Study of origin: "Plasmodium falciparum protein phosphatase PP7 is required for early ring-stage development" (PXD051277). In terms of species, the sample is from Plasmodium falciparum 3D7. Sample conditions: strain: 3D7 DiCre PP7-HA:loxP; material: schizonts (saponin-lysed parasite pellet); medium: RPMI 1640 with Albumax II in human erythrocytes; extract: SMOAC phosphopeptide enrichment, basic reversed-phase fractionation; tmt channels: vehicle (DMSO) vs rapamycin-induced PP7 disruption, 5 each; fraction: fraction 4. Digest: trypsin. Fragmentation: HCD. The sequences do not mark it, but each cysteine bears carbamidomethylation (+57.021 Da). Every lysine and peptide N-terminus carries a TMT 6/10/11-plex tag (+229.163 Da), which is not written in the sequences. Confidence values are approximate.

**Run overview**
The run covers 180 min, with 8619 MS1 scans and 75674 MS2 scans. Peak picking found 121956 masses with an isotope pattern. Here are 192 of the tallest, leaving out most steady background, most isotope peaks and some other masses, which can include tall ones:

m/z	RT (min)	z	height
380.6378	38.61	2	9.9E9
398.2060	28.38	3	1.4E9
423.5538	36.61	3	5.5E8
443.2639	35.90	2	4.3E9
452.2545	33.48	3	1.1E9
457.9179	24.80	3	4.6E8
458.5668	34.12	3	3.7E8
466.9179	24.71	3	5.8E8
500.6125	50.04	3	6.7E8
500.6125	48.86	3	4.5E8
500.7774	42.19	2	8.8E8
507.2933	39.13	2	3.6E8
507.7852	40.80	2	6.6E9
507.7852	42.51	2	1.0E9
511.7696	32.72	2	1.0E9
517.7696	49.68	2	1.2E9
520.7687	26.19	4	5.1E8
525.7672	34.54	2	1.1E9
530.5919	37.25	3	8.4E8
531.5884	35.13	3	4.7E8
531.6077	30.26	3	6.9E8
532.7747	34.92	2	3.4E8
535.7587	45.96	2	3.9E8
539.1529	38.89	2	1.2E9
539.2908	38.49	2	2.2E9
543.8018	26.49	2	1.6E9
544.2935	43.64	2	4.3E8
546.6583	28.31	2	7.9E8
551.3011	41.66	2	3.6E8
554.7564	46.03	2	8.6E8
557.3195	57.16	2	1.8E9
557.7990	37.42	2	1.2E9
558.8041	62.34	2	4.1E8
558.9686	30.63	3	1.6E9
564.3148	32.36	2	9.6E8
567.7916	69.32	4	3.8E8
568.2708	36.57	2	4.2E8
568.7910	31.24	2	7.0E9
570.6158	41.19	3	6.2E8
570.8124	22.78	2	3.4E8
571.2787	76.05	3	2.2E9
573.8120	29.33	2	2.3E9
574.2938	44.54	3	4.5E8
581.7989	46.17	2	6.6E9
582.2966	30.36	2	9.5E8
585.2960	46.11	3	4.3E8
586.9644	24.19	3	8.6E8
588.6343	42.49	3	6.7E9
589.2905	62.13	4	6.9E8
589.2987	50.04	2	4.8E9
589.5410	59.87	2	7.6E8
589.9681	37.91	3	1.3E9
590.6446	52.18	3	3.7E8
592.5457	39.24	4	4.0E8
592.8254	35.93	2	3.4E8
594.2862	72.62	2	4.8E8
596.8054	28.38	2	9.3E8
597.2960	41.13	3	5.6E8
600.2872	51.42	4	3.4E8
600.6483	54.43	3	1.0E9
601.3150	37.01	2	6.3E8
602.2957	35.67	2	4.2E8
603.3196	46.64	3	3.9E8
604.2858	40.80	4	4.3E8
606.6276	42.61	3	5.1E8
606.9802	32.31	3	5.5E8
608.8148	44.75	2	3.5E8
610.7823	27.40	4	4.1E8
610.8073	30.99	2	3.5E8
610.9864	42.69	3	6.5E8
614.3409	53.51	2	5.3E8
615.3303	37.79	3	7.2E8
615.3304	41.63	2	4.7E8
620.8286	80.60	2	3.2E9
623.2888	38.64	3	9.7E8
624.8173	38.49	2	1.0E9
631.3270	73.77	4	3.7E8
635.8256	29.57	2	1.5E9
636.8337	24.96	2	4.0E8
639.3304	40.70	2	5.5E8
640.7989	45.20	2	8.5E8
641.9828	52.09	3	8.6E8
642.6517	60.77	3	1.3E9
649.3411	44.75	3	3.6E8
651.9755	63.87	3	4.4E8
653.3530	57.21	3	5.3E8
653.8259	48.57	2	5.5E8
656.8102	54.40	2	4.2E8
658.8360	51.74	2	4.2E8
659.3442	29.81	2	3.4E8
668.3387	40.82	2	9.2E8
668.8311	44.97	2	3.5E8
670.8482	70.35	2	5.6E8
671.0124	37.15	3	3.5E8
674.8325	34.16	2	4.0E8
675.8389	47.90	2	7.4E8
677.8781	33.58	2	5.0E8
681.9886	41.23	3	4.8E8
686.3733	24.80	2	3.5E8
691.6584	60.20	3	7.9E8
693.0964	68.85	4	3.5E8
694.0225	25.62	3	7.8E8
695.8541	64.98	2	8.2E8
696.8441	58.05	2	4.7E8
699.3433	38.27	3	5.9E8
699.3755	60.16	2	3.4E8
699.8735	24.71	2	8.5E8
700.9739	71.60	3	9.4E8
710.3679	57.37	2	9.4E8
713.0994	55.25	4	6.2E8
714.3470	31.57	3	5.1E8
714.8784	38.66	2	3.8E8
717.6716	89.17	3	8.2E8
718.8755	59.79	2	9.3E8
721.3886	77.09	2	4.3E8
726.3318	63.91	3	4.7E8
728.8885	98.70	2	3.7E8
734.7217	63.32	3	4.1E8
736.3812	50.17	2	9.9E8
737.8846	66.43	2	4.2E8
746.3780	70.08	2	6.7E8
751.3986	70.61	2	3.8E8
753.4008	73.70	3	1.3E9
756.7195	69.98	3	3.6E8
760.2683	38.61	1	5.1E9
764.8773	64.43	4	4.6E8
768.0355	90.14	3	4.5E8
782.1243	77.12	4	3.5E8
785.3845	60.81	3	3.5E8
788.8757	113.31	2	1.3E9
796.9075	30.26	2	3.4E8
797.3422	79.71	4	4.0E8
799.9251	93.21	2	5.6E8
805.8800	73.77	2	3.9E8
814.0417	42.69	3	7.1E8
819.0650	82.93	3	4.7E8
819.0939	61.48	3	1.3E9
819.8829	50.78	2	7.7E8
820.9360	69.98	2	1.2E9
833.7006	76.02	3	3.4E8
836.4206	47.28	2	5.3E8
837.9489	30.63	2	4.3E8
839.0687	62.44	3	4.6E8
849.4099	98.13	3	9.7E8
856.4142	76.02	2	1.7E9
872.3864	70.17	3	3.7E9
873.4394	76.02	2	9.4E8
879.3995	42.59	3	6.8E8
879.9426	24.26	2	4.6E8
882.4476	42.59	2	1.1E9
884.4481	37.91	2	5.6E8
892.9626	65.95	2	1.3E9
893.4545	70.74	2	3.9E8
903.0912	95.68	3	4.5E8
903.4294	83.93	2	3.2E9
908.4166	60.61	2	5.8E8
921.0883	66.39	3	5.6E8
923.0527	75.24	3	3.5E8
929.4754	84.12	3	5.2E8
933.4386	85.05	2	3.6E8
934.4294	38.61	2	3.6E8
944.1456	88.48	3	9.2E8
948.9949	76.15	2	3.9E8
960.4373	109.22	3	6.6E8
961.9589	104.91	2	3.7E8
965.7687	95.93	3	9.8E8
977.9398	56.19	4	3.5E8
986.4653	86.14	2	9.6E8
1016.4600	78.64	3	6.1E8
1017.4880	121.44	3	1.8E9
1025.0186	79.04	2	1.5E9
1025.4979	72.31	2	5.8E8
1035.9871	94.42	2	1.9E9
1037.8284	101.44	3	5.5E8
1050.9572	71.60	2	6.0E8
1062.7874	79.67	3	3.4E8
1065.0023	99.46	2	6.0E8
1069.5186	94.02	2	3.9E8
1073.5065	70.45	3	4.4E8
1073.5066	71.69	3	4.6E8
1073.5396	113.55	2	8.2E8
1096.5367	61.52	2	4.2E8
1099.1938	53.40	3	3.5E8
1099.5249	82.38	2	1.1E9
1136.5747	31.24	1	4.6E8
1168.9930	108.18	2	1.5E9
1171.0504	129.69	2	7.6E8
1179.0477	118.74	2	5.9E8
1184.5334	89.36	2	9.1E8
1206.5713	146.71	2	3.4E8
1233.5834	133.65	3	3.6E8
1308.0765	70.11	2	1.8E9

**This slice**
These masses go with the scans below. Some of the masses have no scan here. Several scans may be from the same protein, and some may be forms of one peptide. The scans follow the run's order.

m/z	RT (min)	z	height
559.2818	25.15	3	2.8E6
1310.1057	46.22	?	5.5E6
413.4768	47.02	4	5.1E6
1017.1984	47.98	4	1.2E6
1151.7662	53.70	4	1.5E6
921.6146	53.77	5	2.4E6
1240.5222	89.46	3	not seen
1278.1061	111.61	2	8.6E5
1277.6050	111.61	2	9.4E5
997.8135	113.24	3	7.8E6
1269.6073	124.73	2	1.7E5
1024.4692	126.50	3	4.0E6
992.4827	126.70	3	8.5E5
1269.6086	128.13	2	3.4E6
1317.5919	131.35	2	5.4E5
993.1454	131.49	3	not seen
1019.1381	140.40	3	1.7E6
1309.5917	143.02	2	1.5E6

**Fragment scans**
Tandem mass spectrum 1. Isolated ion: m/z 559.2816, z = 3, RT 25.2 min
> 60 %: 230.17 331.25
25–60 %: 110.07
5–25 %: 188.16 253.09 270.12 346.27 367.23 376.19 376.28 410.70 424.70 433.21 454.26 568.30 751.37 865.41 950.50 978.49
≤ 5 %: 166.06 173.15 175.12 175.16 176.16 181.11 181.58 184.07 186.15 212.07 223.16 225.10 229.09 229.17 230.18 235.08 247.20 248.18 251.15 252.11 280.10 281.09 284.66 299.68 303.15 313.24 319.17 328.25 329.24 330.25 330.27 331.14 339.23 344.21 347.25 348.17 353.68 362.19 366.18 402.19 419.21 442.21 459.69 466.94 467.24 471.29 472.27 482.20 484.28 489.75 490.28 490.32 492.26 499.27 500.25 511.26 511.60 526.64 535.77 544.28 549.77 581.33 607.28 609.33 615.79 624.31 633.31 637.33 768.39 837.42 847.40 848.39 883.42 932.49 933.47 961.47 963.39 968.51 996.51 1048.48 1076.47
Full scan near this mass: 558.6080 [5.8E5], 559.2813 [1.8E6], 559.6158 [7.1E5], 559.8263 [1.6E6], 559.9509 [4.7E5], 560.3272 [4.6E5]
Assignments: no assignments
Proposed sequence: unassigned

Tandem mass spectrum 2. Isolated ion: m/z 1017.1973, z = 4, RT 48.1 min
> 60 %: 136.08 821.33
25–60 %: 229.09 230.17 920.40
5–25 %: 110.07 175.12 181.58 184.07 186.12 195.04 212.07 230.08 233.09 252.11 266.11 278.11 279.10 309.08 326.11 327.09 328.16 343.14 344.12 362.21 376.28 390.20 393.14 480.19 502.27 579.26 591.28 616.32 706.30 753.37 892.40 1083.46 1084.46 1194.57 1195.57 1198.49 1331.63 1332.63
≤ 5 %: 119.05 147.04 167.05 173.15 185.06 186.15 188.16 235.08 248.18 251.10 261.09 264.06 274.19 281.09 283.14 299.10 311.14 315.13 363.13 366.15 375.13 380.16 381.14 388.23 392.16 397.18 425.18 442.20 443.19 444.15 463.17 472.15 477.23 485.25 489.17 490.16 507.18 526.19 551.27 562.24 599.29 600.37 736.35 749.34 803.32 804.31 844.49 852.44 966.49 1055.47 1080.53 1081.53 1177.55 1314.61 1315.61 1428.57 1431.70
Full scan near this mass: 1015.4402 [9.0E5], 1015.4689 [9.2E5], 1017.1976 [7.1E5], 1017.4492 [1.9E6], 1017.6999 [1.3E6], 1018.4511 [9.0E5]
Assignments:
- 175.12: y1
- 274.19: y2
- 388.23: y3
- 502.27: y4
- 616.32: y5
- 753.37: y6
- 852.44: y7
- 966.49: y8
- 1080.53: y9
- 1194.57: y10
- 1331.63: y11
- 390.20: b1
- 477.23: b2
- 591.28: b3
- 706.30: b4
- 821.33: b5
- 920.40: b6
- 1083.46: b7
- 1198.49: b8
- 485.25: y4-NH3
- 599.29: y5-NH3
- 736.35: y6-NH3
- 1177.55: y10-NH3
- 1314.61: y11-NH3
- 803.32: b5-H2O
- 804.31: b5-NH3
- 362.21: a1
- 892.40: a6
- 1055.47: a7
- 229.09: int NN
- 230.08: int ND
- 251.10: int YD-CO
- 252.11: int HN
- 278.11: int YN
- 279.10: int YD
- 328.16: int NNV
- 343.14: int NNN
- 344.12: int DNN
- 366.15: int HNN
- 392.16: int YNN
- 393.14: int YDN
- 442.20: int NNNV
- 443.19: int DNNV
- 480.19: int HNNN
- 507.18: int YDNN
- 110.07: imm H
- 136.08: imm Y
- 230.17: tag ion
- 1081.53: y9 M+1
- 1084.46: b7 M+1
- 1195.57: y10 M+1
- 1315.61: y11-NH3 M+1
- 1332.63: y11 M+1
Proposed sequence: CSNDDVYDNNVYNNNVYDNNVHNNNVHNNNVR
Confidence in the match: 99%
Competing matches: none found

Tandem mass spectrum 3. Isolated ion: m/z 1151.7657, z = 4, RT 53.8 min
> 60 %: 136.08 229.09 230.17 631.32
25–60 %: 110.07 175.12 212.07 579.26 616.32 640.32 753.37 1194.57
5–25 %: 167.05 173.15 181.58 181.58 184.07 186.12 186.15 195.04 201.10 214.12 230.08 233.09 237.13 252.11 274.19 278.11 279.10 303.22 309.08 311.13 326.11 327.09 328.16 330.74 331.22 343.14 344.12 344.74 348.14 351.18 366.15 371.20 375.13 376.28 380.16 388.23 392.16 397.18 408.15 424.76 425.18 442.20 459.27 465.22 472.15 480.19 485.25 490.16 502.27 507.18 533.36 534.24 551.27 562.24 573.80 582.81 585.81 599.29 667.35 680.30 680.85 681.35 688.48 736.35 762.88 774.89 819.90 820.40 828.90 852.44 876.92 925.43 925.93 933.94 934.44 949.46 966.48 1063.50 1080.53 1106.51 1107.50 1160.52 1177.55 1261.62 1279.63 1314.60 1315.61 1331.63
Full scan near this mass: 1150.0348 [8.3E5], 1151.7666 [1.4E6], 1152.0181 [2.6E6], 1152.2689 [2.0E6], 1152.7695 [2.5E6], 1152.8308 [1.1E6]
Against scan 2, the neutral mass is about 538.27 Da heavier. Recurring here: scan 2's y4, y5, y6, y7, y8, y9, y10 and y11.
Assignments:
- 175.12: y1
- 274.19: y2
- 388.23: y3
- 502.27: y4
- 616.32: y5
- 753.37: y6
- 852.44: y7
- 966.48: y8
- 1080.53: y9
- 1194.57: y10
- 1331.63: y11
- 331.22: b1
- 688.48: b2
- 344.74: b2++
- 424.76: b3++
- 680.30: b7++
- 371.20: y3-NH3
- 485.25: y4-NH3
- 599.29: y5-NH3
- 736.35: y6-NH3
- 949.46: y8-NH3
- 1063.50: y9-NH3
- 1177.55: y10-NH3
- 1314.60: y11-NH3
- 459.27: b4-H3PO4++
- 573.80: b6-H3PO4++
- 1261.62: b7-H3PO4
- 631.32: b7-H3PO4++
- 680.85: b8-H3PO4++
- 819.90: b10-H3PO4++
- 876.92: b11-H3PO4++
- 933.94: b12-H3PO4++
- 303.22: a1
- 186.12: int NV-CO
- 201.10: int NN-CO
- 214.12: int NV
- 229.09: int NN
- 230.08: int ND
- 237.13: int VH
- 252.11: int HN
- 278.11: int YN
- 279.10: int YD
- 328.16: int NNV
- 343.14: int NNN
- 344.12: int DNN
- 351.18: int NVH
- 366.15: int HNN
- 392.16: int YNN
- 442.20: int NNNV
- 465.22: int NNVH
- 480.19: int HNNN
- 507.18: int YDNN
- 110.07: imm H
- 136.08: imm Y
- 230.17: tag ion
- 681.35: b8-H3PO4++ M+1
- 820.40: b10-H3PO4++ M+1
- 934.44: b12-H3PO4++ M+1
- 1315.61: y11-NH3 M+1
Proposed sequence: TKCS(+79.97)NDDVYDNNVYNNNVYDNNVHNNNVHNNNVR
Confidence in the match: 99%
Competing matches: none found

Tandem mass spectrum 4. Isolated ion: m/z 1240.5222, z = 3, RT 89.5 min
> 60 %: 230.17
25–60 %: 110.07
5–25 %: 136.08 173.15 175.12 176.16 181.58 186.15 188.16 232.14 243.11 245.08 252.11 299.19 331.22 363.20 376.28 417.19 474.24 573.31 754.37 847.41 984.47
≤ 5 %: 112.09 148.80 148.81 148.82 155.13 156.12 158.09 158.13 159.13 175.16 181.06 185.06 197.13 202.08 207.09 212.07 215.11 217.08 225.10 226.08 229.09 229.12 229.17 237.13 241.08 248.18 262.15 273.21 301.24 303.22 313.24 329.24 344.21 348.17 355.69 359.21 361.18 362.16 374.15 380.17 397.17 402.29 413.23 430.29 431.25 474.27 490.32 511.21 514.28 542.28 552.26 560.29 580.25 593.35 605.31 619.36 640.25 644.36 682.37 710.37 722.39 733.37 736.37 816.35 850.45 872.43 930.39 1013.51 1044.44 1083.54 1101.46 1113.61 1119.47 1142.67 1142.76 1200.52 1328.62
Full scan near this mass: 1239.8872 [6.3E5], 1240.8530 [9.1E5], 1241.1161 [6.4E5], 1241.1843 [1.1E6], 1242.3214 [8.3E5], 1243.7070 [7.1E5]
Assignments:
- 175.12: y1
- 232.14: y2
- 361.18: y3
- 474.27: y4
- 605.31: y5
- 733.37: y6
- 847.41: y7
- 984.47: y8
- 1083.54: y9
- 542.28: y9++
- 1328.62: y11
- 397.17: b1
- 511.21: b2
- 640.25: b3
- 158.09: y1-NH3
- 215.11: y2-NH3
- 413.23: b2-H3PO4
- 816.35: b5-H3PO4
- 930.39: b6-H3PO4
- 1044.44: b7-H3PO4
- 1101.46: b8-H3PO4
- 1200.52: b9-H3PO4
- 374.15: int QNM
- 380.17: int HNQ
- 110.07: imm H
- 112.09: imm R-NH3
- 136.08: imm Y
- 230.17: tag ion
Proposed sequence: S(+79.97)NECNNNGVELDEDSNYQNMVHNQMLEGR
Confidence in the match: 99%
Competing matches: none found

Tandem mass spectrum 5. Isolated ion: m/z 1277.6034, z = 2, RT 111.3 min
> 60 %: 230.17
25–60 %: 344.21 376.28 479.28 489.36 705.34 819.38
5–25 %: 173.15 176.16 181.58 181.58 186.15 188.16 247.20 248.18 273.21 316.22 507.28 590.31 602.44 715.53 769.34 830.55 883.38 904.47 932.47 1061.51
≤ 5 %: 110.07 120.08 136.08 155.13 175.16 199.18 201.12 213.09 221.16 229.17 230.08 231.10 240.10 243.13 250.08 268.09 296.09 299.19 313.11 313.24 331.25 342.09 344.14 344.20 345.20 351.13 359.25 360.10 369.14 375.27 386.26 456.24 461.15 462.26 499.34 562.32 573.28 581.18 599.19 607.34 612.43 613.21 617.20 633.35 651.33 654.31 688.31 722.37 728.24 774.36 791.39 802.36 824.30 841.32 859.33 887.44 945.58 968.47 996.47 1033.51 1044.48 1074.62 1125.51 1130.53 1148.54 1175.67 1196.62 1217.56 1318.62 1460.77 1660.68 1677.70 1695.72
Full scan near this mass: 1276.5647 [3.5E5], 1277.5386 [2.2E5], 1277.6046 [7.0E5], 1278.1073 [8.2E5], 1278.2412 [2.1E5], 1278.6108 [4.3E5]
Assignments:
- 376.28: y1
- 489.36: y2
- 602.44: y3
- 715.53: y4
- 830.55: y5
- 945.58: y6
- 1074.62: y7
- 1175.67: y8
- 344.21: b1
- 507.28: b2
- 654.31: b3
- 769.34: b4
- 883.38: b5
- 996.47: b6
- 1125.51: b7
- 359.25: y1-NH3
- 1460.77: y11-H3PO4
- 590.31: b3-CH4SO
- 705.34: b4-CH4SO
- 819.38: b5-CH4SO
- 932.47: b6-CH4SO
- 1061.51: b7-CH4SO
- 316.22: a1
- 479.28: a2
- 968.47: a6
- 213.09: int TE-H2O
- 230.08: int DN
- 231.10: int TE
- 243.13: int LE
- 342.09: int EDD-H2O
- 344.14: int DDI
- 360.10: int EDD
- 461.15: int TEDD
- 136.08: imm Y
- 230.17: tag ion
Proposed sequence: NYM(+15.99)DNLES(+79.97)STEDDIIIK
Confidence in the match: 60%
Competing matches: NYM(+15.99)DNLESS(+79.97)TEDDIIIK (40%)
Localization is not certain.

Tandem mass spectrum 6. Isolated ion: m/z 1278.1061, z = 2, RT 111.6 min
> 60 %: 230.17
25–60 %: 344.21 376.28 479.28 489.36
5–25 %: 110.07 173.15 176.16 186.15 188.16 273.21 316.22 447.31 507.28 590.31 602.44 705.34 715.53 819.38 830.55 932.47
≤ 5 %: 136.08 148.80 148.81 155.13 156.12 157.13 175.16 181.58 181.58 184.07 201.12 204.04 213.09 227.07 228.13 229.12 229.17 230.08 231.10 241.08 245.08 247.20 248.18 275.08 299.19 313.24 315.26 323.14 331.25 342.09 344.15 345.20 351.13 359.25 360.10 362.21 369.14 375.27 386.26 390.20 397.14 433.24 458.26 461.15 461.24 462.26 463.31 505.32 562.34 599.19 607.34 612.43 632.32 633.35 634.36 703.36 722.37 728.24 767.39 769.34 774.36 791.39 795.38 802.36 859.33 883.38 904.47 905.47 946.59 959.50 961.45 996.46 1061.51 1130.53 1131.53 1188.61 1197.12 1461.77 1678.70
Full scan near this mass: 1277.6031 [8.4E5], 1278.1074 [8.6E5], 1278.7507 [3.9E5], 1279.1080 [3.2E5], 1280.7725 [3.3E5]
Assignments:
- 376.28: y1
- 489.36: y2
- 602.44: y3
- 715.53: y4
- 830.55: y5
- 344.21: b1
- 507.28: b2
- 769.34: b4
- 883.38: b5
- 996.46: b6
- 359.25: y1-NH3
- 590.31: b3-CH4SO
- 705.34: b4-CH4SO
- 819.38: b5-CH4SO
- 932.47: b6-CH4SO
- 1061.51: b7-CH4SO
- 316.22: a1
- 479.28: a2
- 342.09: int EDD-H2O
- 344.15: int DDI
- 360.10: int EDD
- 461.15: int TEDD
- 136.08: imm Y
- 230.17: tag ion
Proposed sequence: NYM(+15.99)DNLES(+79.97)STEDDIIIK picked at isotope +1
Confidence in the match: 50%
Competing matches: NYM(+15.99)DNLESS(+79.97)TEDDIIIK picked at isotope +1 (25%); NYM(+15.99)DNLESST(+79.97)EDDIIIK picked at isotope +1 (20%)
Localization is not certain.

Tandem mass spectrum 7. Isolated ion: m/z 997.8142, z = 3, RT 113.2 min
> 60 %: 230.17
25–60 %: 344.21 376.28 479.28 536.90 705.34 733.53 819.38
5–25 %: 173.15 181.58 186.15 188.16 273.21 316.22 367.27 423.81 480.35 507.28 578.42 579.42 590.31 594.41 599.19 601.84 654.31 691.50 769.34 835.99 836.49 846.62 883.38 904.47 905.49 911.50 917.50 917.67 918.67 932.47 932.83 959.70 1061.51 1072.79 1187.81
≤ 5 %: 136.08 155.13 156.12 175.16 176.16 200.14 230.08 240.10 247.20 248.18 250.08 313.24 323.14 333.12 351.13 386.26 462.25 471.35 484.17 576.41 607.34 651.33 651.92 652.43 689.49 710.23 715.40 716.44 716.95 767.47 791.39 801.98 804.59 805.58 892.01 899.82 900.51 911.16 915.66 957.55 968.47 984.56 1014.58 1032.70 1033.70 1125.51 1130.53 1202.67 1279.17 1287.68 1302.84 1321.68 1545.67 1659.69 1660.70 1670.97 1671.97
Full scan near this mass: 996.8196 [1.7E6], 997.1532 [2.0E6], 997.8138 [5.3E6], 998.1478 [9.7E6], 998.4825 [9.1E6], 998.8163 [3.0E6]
Assignments:
- 376.28: y1
- 733.53: y2
- 367.27: y2++
- 846.62: y3
- 423.81: y3++
- 959.70: y4
- 480.35: y4++
- 1072.79: y5
- 536.90: y5++
- 1187.81: y6
- 594.41: y6++
- 1302.84: y7
- 651.92: y7++
- 716.44: y8++
- 344.21: b1
- 507.28: b2
- 654.31: b3
- 769.34: b4
- 883.38: b5
- 1125.51: b7
- 590.31: b3-CH4SO
- 705.34: b4-CH4SO
- 819.38: b5-CH4SO
- 932.47: b6-CH4SO
- 1061.51: b7-CH4SO
- 316.22: a1
- 479.28: a2
- 230.08: int DN
- 471.35: int IK
- 136.08: imm Y
- 230.17: tag ion
- 652.43: y7++ M+1
- 716.95: y8++ M+1
Proposed sequence: NYM(+15.99)DNLES(+79.97)S(+79.97)TEDDIIIKK
Confidence in the match: 50%
Competing matches: NYM(+15.99)DNLESS(+79.97)T(+79.97)EDDIIIKK (25%); NYM(+15.99)DNLES(+79.97)ST(+79.97)EDDIIIKK (25%)
Localization is not certain.

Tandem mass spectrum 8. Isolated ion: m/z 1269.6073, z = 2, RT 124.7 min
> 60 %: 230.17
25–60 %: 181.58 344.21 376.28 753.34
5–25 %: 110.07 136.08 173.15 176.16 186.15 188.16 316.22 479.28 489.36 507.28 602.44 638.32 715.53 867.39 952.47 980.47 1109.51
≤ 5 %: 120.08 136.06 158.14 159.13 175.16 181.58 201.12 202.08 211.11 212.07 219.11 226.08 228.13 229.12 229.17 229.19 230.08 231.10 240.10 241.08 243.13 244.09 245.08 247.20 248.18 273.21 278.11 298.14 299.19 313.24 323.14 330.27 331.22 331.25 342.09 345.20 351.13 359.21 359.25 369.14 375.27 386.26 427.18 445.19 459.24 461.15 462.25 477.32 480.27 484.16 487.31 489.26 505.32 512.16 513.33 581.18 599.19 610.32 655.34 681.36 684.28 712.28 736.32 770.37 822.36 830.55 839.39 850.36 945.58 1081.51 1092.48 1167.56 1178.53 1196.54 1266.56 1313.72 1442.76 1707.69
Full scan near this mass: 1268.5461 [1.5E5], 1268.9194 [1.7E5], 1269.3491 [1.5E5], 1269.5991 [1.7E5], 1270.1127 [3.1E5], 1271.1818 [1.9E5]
Assignments:
- 376.28: y1
- 489.36: y2
- 602.44: y3
- 715.53: y4
- 830.55: y5
- 945.58: y6
- 344.21: b1
- 507.28: b2
- 638.32: b3
- 753.34: b4
- 867.39: b5
- 980.47: b6
- 1109.51: b7
- 1196.54: b8
- 359.25: y1-NH3
- 736.32: b4-NH3
- 850.36: b5-NH3
- 1092.48: b7-NH3
- 1178.53: b8-H2O
- 316.22: a1
- 479.28: a2
- 610.32: a3
- 839.39: a5
- 952.47: a6
- 1081.51: a7
- 201.12: int DI-CO
- 202.08: int DN-CO
- 228.13: int NL
- 229.12: int DI
- 230.08: int DN
- 231.10: int TE
- 243.13: int LE
- 245.08: int ED
- 461.15: int TEDD
- 136.08: imm Y
- 230.17: tag ion
Proposed sequence: NYMDNLESS(+79.97)TEDDIIIK
Confidence in the match: 50%
Competing matches: NYMDNLESST(+79.97)EDDIIIK (45%); NYMDNLES(+79.97)STEDDIIIK (5%)
Localization is not certain.

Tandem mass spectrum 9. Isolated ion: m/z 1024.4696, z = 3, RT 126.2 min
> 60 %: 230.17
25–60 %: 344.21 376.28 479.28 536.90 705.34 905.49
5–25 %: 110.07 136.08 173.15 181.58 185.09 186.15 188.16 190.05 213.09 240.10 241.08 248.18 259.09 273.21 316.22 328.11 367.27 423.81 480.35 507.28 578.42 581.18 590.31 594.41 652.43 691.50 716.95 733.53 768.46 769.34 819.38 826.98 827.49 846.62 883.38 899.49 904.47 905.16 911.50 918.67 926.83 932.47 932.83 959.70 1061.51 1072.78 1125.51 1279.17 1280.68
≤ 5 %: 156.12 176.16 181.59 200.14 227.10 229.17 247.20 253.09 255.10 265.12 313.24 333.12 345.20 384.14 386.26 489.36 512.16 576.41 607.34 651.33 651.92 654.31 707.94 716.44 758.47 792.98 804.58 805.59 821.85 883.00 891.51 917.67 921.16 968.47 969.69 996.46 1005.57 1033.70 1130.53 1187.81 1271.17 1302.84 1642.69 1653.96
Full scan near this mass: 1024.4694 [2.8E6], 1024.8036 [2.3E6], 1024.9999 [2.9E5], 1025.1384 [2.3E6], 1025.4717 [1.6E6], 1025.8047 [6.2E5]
Assignments:
- 376.28: y1
- 733.53: y2
- 367.27: y2++
- 846.62: y3
- 423.81: y3++
- 959.70: y4
- 480.35: y4++
- 1072.78: y5
- 536.90: y5++
- 1187.81: y6
- 594.41: y6++
- 1302.84: y7
- 651.92: y7++
- 716.44: y8++
- 344.21: b1
- 507.28: b2
- 654.31: b3
- 769.34: b4
- 883.38: b5
- 996.46: b6
- 1125.51: b7
- 590.31: b3-CH4SO
- 705.34: b4-CH4SO
- 819.38: b5-CH4SO
- 932.47: b6-CH4SO
- 1061.51: b7-CH4SO
- 316.22: a1
- 479.28: a2
- 968.47: a6
- 136.08: imm Y
- 230.17: tag ion
- 652.43: y7++ M+1
Proposed sequence: NYM(+15.99)DNLES(+79.97)S(+79.97)T(+79.97)EDDIIIKK
Confidence in the match: 98%
Competing matches: none found

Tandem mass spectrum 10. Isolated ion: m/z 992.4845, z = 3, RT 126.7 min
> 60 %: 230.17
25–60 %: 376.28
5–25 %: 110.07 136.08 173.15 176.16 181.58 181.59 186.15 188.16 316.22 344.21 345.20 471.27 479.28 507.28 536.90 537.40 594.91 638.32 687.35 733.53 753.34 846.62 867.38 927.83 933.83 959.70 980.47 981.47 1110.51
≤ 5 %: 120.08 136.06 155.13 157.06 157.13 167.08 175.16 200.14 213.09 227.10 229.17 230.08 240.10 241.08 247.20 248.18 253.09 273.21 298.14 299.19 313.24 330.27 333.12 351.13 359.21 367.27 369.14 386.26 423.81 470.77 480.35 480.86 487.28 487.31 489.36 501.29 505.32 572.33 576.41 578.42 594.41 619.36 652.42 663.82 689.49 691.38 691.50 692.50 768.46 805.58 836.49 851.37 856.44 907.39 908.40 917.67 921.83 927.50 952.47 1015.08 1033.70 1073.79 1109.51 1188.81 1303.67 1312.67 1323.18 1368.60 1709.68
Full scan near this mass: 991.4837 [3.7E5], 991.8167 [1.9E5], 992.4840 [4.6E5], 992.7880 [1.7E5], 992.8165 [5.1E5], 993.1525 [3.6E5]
Assignments:
- 376.28: y1
- 733.53: y2
- 367.27: y2++
- 846.62: y3
- 423.81: y3++
- 959.70: y4
- 480.35: y4++
- 536.90: y5++
- 594.41: y6++
- 344.21: b1
- 507.28: b2
- 638.32: b3
- 753.34: b4
- 867.38: b5
- 980.47: b6
- 1109.51: b7
- 316.22: a1
- 479.28: a2
- 952.47: a6
- 136.08: imm Y
- 230.17: tag ion
- 480.86: y4++ M+1
- 537.40: y5++ M+1
- 981.47: b6 M+1
Proposed sequence: NYMDNLES(+79.97)S(+79.97)TEDDIIIKK
Confidence in the match: 50%
Competing matches: NYMDNLES(+79.97)ST(+79.97)EDDIIIKK (30%); NYMDNLESS(+79.97)T(+79.97)EDDIIIKK (20%)
Localization is not certain.

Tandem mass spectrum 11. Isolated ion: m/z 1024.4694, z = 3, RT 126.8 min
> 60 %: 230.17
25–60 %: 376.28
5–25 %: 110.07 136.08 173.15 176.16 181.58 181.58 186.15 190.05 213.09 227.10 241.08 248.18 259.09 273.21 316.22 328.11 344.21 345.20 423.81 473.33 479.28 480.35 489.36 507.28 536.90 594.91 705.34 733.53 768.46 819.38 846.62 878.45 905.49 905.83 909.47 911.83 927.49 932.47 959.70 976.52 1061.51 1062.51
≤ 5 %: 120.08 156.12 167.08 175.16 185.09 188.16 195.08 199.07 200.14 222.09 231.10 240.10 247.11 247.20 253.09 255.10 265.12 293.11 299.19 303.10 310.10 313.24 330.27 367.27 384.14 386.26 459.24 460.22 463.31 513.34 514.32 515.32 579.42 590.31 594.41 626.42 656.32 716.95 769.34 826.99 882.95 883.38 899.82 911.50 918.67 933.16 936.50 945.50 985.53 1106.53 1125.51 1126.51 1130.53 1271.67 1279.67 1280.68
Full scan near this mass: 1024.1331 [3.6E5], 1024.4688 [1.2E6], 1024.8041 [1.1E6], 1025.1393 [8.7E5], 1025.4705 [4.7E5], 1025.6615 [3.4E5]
Same precursor as scan 9. The peaks in common include scan 9's y2, y2++, y3, y3++, y4, y4++, y5++ and y6++.
Assignments:
- 376.28: y1
- 733.53: y2
- 367.27: y2++
- 846.62: y3
- 423.81: y3++
- 959.70: y4
- 480.35: y4++
- 536.90: y5++
- 594.41: y6++
- 344.21: b1
- 507.28: b2
- 769.34: b4
- 883.38: b5
- 1125.51: b7
- 590.31: b3-CH4SO
- 705.34: b4-CH4SO
- 819.38: b5-CH4SO
- 932.47: b6-CH4SO
- 1061.51: b7-CH4SO
- 316.22: a1
- 479.28: a2
- 136.08: imm Y
- 230.17: tag ion
- 1062.51: b7-CH4SO M+1
- 1126.51: b7 M+1
Proposed sequence: NYM(+15.99)DNLES(+79.97)S(+79.97)T(+79.97)EDDIIIKK
Confidence in the match: 95%
Competing matches: none found

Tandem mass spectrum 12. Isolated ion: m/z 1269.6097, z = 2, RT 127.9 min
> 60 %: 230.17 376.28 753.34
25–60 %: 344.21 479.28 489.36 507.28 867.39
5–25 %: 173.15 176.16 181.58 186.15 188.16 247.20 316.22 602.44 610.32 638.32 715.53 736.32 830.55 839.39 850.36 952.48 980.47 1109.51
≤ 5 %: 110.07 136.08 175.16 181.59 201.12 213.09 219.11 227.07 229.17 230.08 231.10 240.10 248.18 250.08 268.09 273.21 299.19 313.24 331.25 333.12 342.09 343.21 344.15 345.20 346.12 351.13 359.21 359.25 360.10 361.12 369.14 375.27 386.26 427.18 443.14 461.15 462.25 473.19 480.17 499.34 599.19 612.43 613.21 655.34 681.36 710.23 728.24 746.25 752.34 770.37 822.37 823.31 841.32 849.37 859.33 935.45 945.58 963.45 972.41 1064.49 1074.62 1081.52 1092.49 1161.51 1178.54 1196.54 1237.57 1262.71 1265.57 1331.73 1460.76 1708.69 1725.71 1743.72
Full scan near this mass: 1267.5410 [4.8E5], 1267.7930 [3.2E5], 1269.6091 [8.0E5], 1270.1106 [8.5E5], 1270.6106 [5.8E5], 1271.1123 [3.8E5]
Against scan 11, this peptide measures about 533.18 Da lighter. Shared peaks include that scan's b1, b2 and y1.
Assignments:
- 376.28: y1
- 489.36: y2
- 602.44: y3
- 715.53: y4
- 830.55: y5
- 945.58: y6
- 1074.62: y7
- 1262.71: y9
- 344.21: b1
- 507.28: b2
- 638.32: b3
- 753.34: b4
- 867.39: b5
- 980.47: b6
- 1109.51: b7
- 359.25: y1-NH3
- 1331.73: y10-H3PO4
- 1460.76: y11-H3PO4
- 736.32: b4-NH3
- 849.37: b5-H2O
- 850.36: b5-NH3
- 963.45: b6-NH3
- 1092.49: b7-NH3
- 1178.54: b8-H3PO4
- 1265.57: b9-H3PO4
- 1725.71: b13-H3PO4
- 316.22: a1
- 479.28: a2
- 610.32: a3
- 839.39: a5
- 952.48: a6
- 1081.52: a7
- 213.09: int TE-H2O
- 230.08: int DN
- 231.10: int TE
- 342.09: int EDD-H2O
- 344.15: int DDI
- 346.12: int TED
- 360.10: int EDD
- 361.12: int MDN
- 461.15: int TEDD
- 473.19: int EDDI
- 136.08: imm Y
- 230.17: tag ion
Proposed sequence: NYMDNLES(+79.97)STEDDIIIK
Confidence in the match: 75%
Competing matches: NYMDNLESS(+79.97)TEDDIIIK (15%); NYMDNLESST(+79.97)EDDIIIK (10%)
Localization is not certain.

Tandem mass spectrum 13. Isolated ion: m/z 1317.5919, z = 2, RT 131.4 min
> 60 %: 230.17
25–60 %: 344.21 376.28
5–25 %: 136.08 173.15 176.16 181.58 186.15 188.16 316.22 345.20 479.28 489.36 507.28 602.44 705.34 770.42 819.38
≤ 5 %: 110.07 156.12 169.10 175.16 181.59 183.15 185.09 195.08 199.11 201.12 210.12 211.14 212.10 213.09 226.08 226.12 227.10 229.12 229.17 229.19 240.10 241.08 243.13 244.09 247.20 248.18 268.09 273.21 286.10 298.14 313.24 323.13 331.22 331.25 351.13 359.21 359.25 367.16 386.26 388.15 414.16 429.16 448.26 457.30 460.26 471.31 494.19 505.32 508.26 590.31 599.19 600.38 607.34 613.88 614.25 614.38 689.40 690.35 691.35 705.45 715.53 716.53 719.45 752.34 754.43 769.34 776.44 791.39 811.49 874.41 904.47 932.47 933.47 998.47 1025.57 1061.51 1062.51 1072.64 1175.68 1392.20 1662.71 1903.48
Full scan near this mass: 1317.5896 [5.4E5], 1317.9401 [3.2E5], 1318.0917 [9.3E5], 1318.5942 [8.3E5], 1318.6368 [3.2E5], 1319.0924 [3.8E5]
Compared with scan 11, this peptide measures about 437.22 Da lighter. Recurring here: scan 11's b1, b2, b4 and y1.
Assignments:
- 376.28: y1
- 489.36: y2
- 602.44: y3
- 715.53: y4
- 1175.68: y8
- 344.21: b1
- 507.28: b2
- 769.34: b4
- 359.25: y1-NH3
- 590.31: b3-CH4SO
- 705.34: b4-CH4SO
- 819.38: b5-CH4SO
- 932.47: b6-CH4SO
- 1061.51: b7-CH4SO
- 316.22: a1
- 479.28: a2
- 136.08: imm Y
- 230.17: tag ion
Proposed sequence: NYM(+15.99)DNLES(+79.97)S(+79.97)TEDDIIIK
Confidence in the match: 85%
Competing matches: NYM(+15.99)DNLES(+79.97)ST(+79.97)EDDIIIK (5%)
Localization is not certain.

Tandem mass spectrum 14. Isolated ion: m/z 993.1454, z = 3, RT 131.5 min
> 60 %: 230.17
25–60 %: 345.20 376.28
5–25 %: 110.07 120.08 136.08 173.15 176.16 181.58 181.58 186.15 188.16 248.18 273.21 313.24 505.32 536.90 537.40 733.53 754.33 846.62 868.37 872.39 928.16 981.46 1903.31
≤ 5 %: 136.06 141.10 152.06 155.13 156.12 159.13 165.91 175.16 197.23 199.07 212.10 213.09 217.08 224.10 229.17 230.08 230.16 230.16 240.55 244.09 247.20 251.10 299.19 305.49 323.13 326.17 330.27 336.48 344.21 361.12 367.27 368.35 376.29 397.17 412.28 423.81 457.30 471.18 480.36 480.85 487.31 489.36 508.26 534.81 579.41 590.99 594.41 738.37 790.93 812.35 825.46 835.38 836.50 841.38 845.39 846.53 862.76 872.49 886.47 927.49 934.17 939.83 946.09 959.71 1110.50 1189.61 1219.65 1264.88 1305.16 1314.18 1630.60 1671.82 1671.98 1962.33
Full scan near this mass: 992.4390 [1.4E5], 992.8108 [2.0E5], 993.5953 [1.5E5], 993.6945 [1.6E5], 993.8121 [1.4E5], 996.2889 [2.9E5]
Assignments:
- 376.28: y1
- 733.53: y2
- 367.27: y2++
- 846.62: y3
- 423.81: y3++
- 959.71: y4
- 480.36: y4++
- 536.90: y5++
- 594.41: y6++
- 345.20: b1
- 361.12: int MDN
- 136.08: imm Y
- 230.17: tag ion
- 480.85: y4++ M+1
- 537.40: y5++ M+1
Proposed sequence: N(+0.98)Y(+79.97)MDNLES(+79.97)STEDDIIIKK picked at isotope +1
Confidence in the match: 45%
Competing matches: none found

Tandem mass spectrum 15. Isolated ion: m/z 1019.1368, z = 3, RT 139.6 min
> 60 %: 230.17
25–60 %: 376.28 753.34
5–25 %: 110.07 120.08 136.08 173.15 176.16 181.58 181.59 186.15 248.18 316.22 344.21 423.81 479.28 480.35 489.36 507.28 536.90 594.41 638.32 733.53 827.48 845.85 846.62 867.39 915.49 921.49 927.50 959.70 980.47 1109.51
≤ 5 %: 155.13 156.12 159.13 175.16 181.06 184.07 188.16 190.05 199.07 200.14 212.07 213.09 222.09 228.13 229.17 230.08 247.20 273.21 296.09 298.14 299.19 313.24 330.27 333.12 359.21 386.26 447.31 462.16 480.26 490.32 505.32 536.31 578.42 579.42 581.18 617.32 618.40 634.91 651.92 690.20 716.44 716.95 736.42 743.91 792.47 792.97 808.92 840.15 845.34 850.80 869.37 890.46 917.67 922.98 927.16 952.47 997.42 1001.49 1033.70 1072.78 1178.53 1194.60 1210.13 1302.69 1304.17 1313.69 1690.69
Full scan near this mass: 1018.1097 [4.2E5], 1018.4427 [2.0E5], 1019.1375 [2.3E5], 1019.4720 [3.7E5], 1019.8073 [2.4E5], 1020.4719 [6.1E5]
Relative to scan 11, this peptide measures about 16.00 Da lighter. Recurring here: that scan's y1, y2, y3, y3++, y4, y4++, y5++ and y6++. Shifted by that mass: scan 11's b4 to 753.34, b5 to 867.39, b7 to 1109.51.
Assignments:
- 376.28: y1
- 733.53: y2
- 846.62: y3
- 423.81: y3++
- 959.70: y4
- 480.35: y4++
- 1072.78: y5
- 536.90: y5++
- 594.41: y6++
- 651.92: y7++
- 716.44: y8++
- 890.46: y10++
- 344.21: b1
- 507.28: b2
- 638.32: b3
- 753.34: b4
- 867.39: b5
- 980.47: b6
- 1109.51: b7
- 1178.53: b8-H3PO4
- 316.22: a1
- 479.28: a2
- 952.47: a6
- 200.14: int NL-CO
- 228.13: int NL
- 230.08: int DN
- 136.08: imm Y
- 230.17: tag ion
- 716.95: y8++ M+1
Proposed sequence: NYMDNLES(+79.97)S(+79.97)T(+79.97)EDDIIIKK
Confidence in the match: 99%
Competing matches: none found

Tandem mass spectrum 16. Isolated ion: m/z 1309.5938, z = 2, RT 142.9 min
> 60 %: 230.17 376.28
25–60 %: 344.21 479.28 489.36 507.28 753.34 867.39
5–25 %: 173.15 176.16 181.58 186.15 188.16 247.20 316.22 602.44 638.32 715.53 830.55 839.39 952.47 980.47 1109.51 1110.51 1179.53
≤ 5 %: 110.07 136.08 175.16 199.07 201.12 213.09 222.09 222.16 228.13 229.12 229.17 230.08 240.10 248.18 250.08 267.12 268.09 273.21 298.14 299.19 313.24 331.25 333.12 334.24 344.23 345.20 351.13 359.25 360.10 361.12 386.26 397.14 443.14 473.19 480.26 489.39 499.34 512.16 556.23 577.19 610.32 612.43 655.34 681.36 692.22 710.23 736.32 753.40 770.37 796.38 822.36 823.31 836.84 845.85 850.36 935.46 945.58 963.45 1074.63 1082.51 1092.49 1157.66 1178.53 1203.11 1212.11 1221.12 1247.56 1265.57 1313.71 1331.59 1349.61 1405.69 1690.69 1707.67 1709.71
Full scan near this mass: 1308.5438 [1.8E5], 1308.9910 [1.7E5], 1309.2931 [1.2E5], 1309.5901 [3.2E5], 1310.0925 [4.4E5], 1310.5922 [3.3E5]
Relative to scan 13, this peptide measures about 16.00 Da lighter. The peaks in common include that scan's b1, b2, y1, y2, y3 and y4. Moved by the same mass: that scan's b4 to 753.34.
Assignments:
- 376.28: y1
- 489.36: y2
- 602.44: y3
- 715.53: y4
- 830.55: y5
- 945.58: y6
- 1074.63: y7
- 344.21: b1
- 507.28: b2
- 638.32: b3
- 753.34: b4
- 867.39: b5
- 980.47: b6
- 1109.51: b7
- 359.25: y1-NH3
- 1157.66: y8-H3PO4
- 736.32: b4-NH3
- 850.36: b5-NH3
- 963.45: b6-NH3
- 1092.49: b7-NH3
- 1178.53: b8-H3PO4
- 1265.57: b9-H3PO4
- 316.22: a1
- 479.28: a2
- 610.32: a3
- 839.39: a5
- 952.47: a6
- 201.12: int DI-CO
- 228.13: int NL
- 229.12: int DI
- 230.08: int DN
- 360.10: int EDD
- 361.12: int MDN
- 473.19: int EDDI
- 136.08: imm Y
- 230.17: tag ion
- 1110.51: b7 M+1
Proposed sequence: NYMDNLES(+79.97)ST(+79.97)EDDIIIK
Confidence in the match: 65%
Competing matches: NYMDNLESS(+79.97)T(+79.97)EDDIIIK (25%); NYMDNLES(+79.97)S(+79.97)TEDDIIIK (5%)
Localization is not certain.

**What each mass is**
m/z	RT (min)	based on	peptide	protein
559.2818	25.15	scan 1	unknown	-
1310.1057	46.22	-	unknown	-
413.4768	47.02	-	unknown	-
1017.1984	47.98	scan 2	CSNDDVYDNNVYNNNVYDNNVHNNNVHNNNVR	DNA mismatch repair protein (Q8I447)
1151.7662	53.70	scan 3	TKCS(+79.97)NDDVYDNNVYNNNVYDNNVHNNNVHNNNVR	DNA mismatch repair protein (Q8I447)
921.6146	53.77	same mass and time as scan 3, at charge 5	TKCS(+79.97)NDDVYDNNVYNNNVYDNNVHNNNVHNNNVR	DNA mismatch repair protein (Q8I447)
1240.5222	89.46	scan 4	S(+79.97)NECNNNGVELDEDSNYQNMVHNQMLEGR	DNA mismatch repair protein (Q8I447)
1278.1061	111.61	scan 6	NYM(+15.99)DNLES(+79.97)STEDDIIIK picked at isotope +1 (site uncertain)	DNA mismatch repair protein (Q8I447)
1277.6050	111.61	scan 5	NYM(+15.99)DNLES(+79.97)STEDDIIIK (site uncertain)	DNA mismatch repair protein (Q8I447)
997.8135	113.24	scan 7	NYM(+15.99)DNLES(+79.97)S(+79.97)TEDDIIIKK (site uncertain)	DNA mismatch repair protein (Q8I447)
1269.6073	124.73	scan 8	NYMDNLESS(+79.97)TEDDIIIK (site uncertain)	DNA mismatch repair protein (Q8I447)
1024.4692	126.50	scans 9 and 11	NYM(+15.99)DNLES(+79.97)S(+79.97)T(+79.97)EDDIIIKK	DNA mismatch repair protein (Q8I447)
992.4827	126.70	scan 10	NYMDNLES(+79.97)S(+79.97)TEDDIIIKK (site uncertain)	DNA mismatch repair protein (Q8I447)
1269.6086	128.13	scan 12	NYMDNLES(+79.97)STEDDIIIK (site uncertain)	DNA mismatch repair protein (Q8I447)
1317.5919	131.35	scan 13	NYM(+15.99)DNLES(+79.97)S(+79.97)TEDDIIIK (site uncertain)	DNA mismatch repair protein (Q8I447)
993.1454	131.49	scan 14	N(+0.98)Y(+79.97)MDNLES(+79.97)STEDDIIIKK picked at isotope +1 (only a guess)	DNA mismatch repair protein (Q8I447), if the peptide is right
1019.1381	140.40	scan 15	NYMDNLES(+79.97)S(+79.97)T(+79.97)EDDIIIKK	DNA mismatch repair protein (Q8I447)
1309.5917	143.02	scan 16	NYMDNLES(+79.97)ST(+79.97)EDDIIIK (site uncertain)	DNA mismatch repair protein (Q8I447)

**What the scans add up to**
- Scans 2, 3, 4, 5, 6, 7, 8, 9, 10, 11, 12, 13, 15 and 16: 5 peptides of DNA mismatch repair protein (PF3D7_0505500, Q8I447). These scans cover residues 141-174 and 202-248 of its 1350 residues. Scan 14 may belong here too.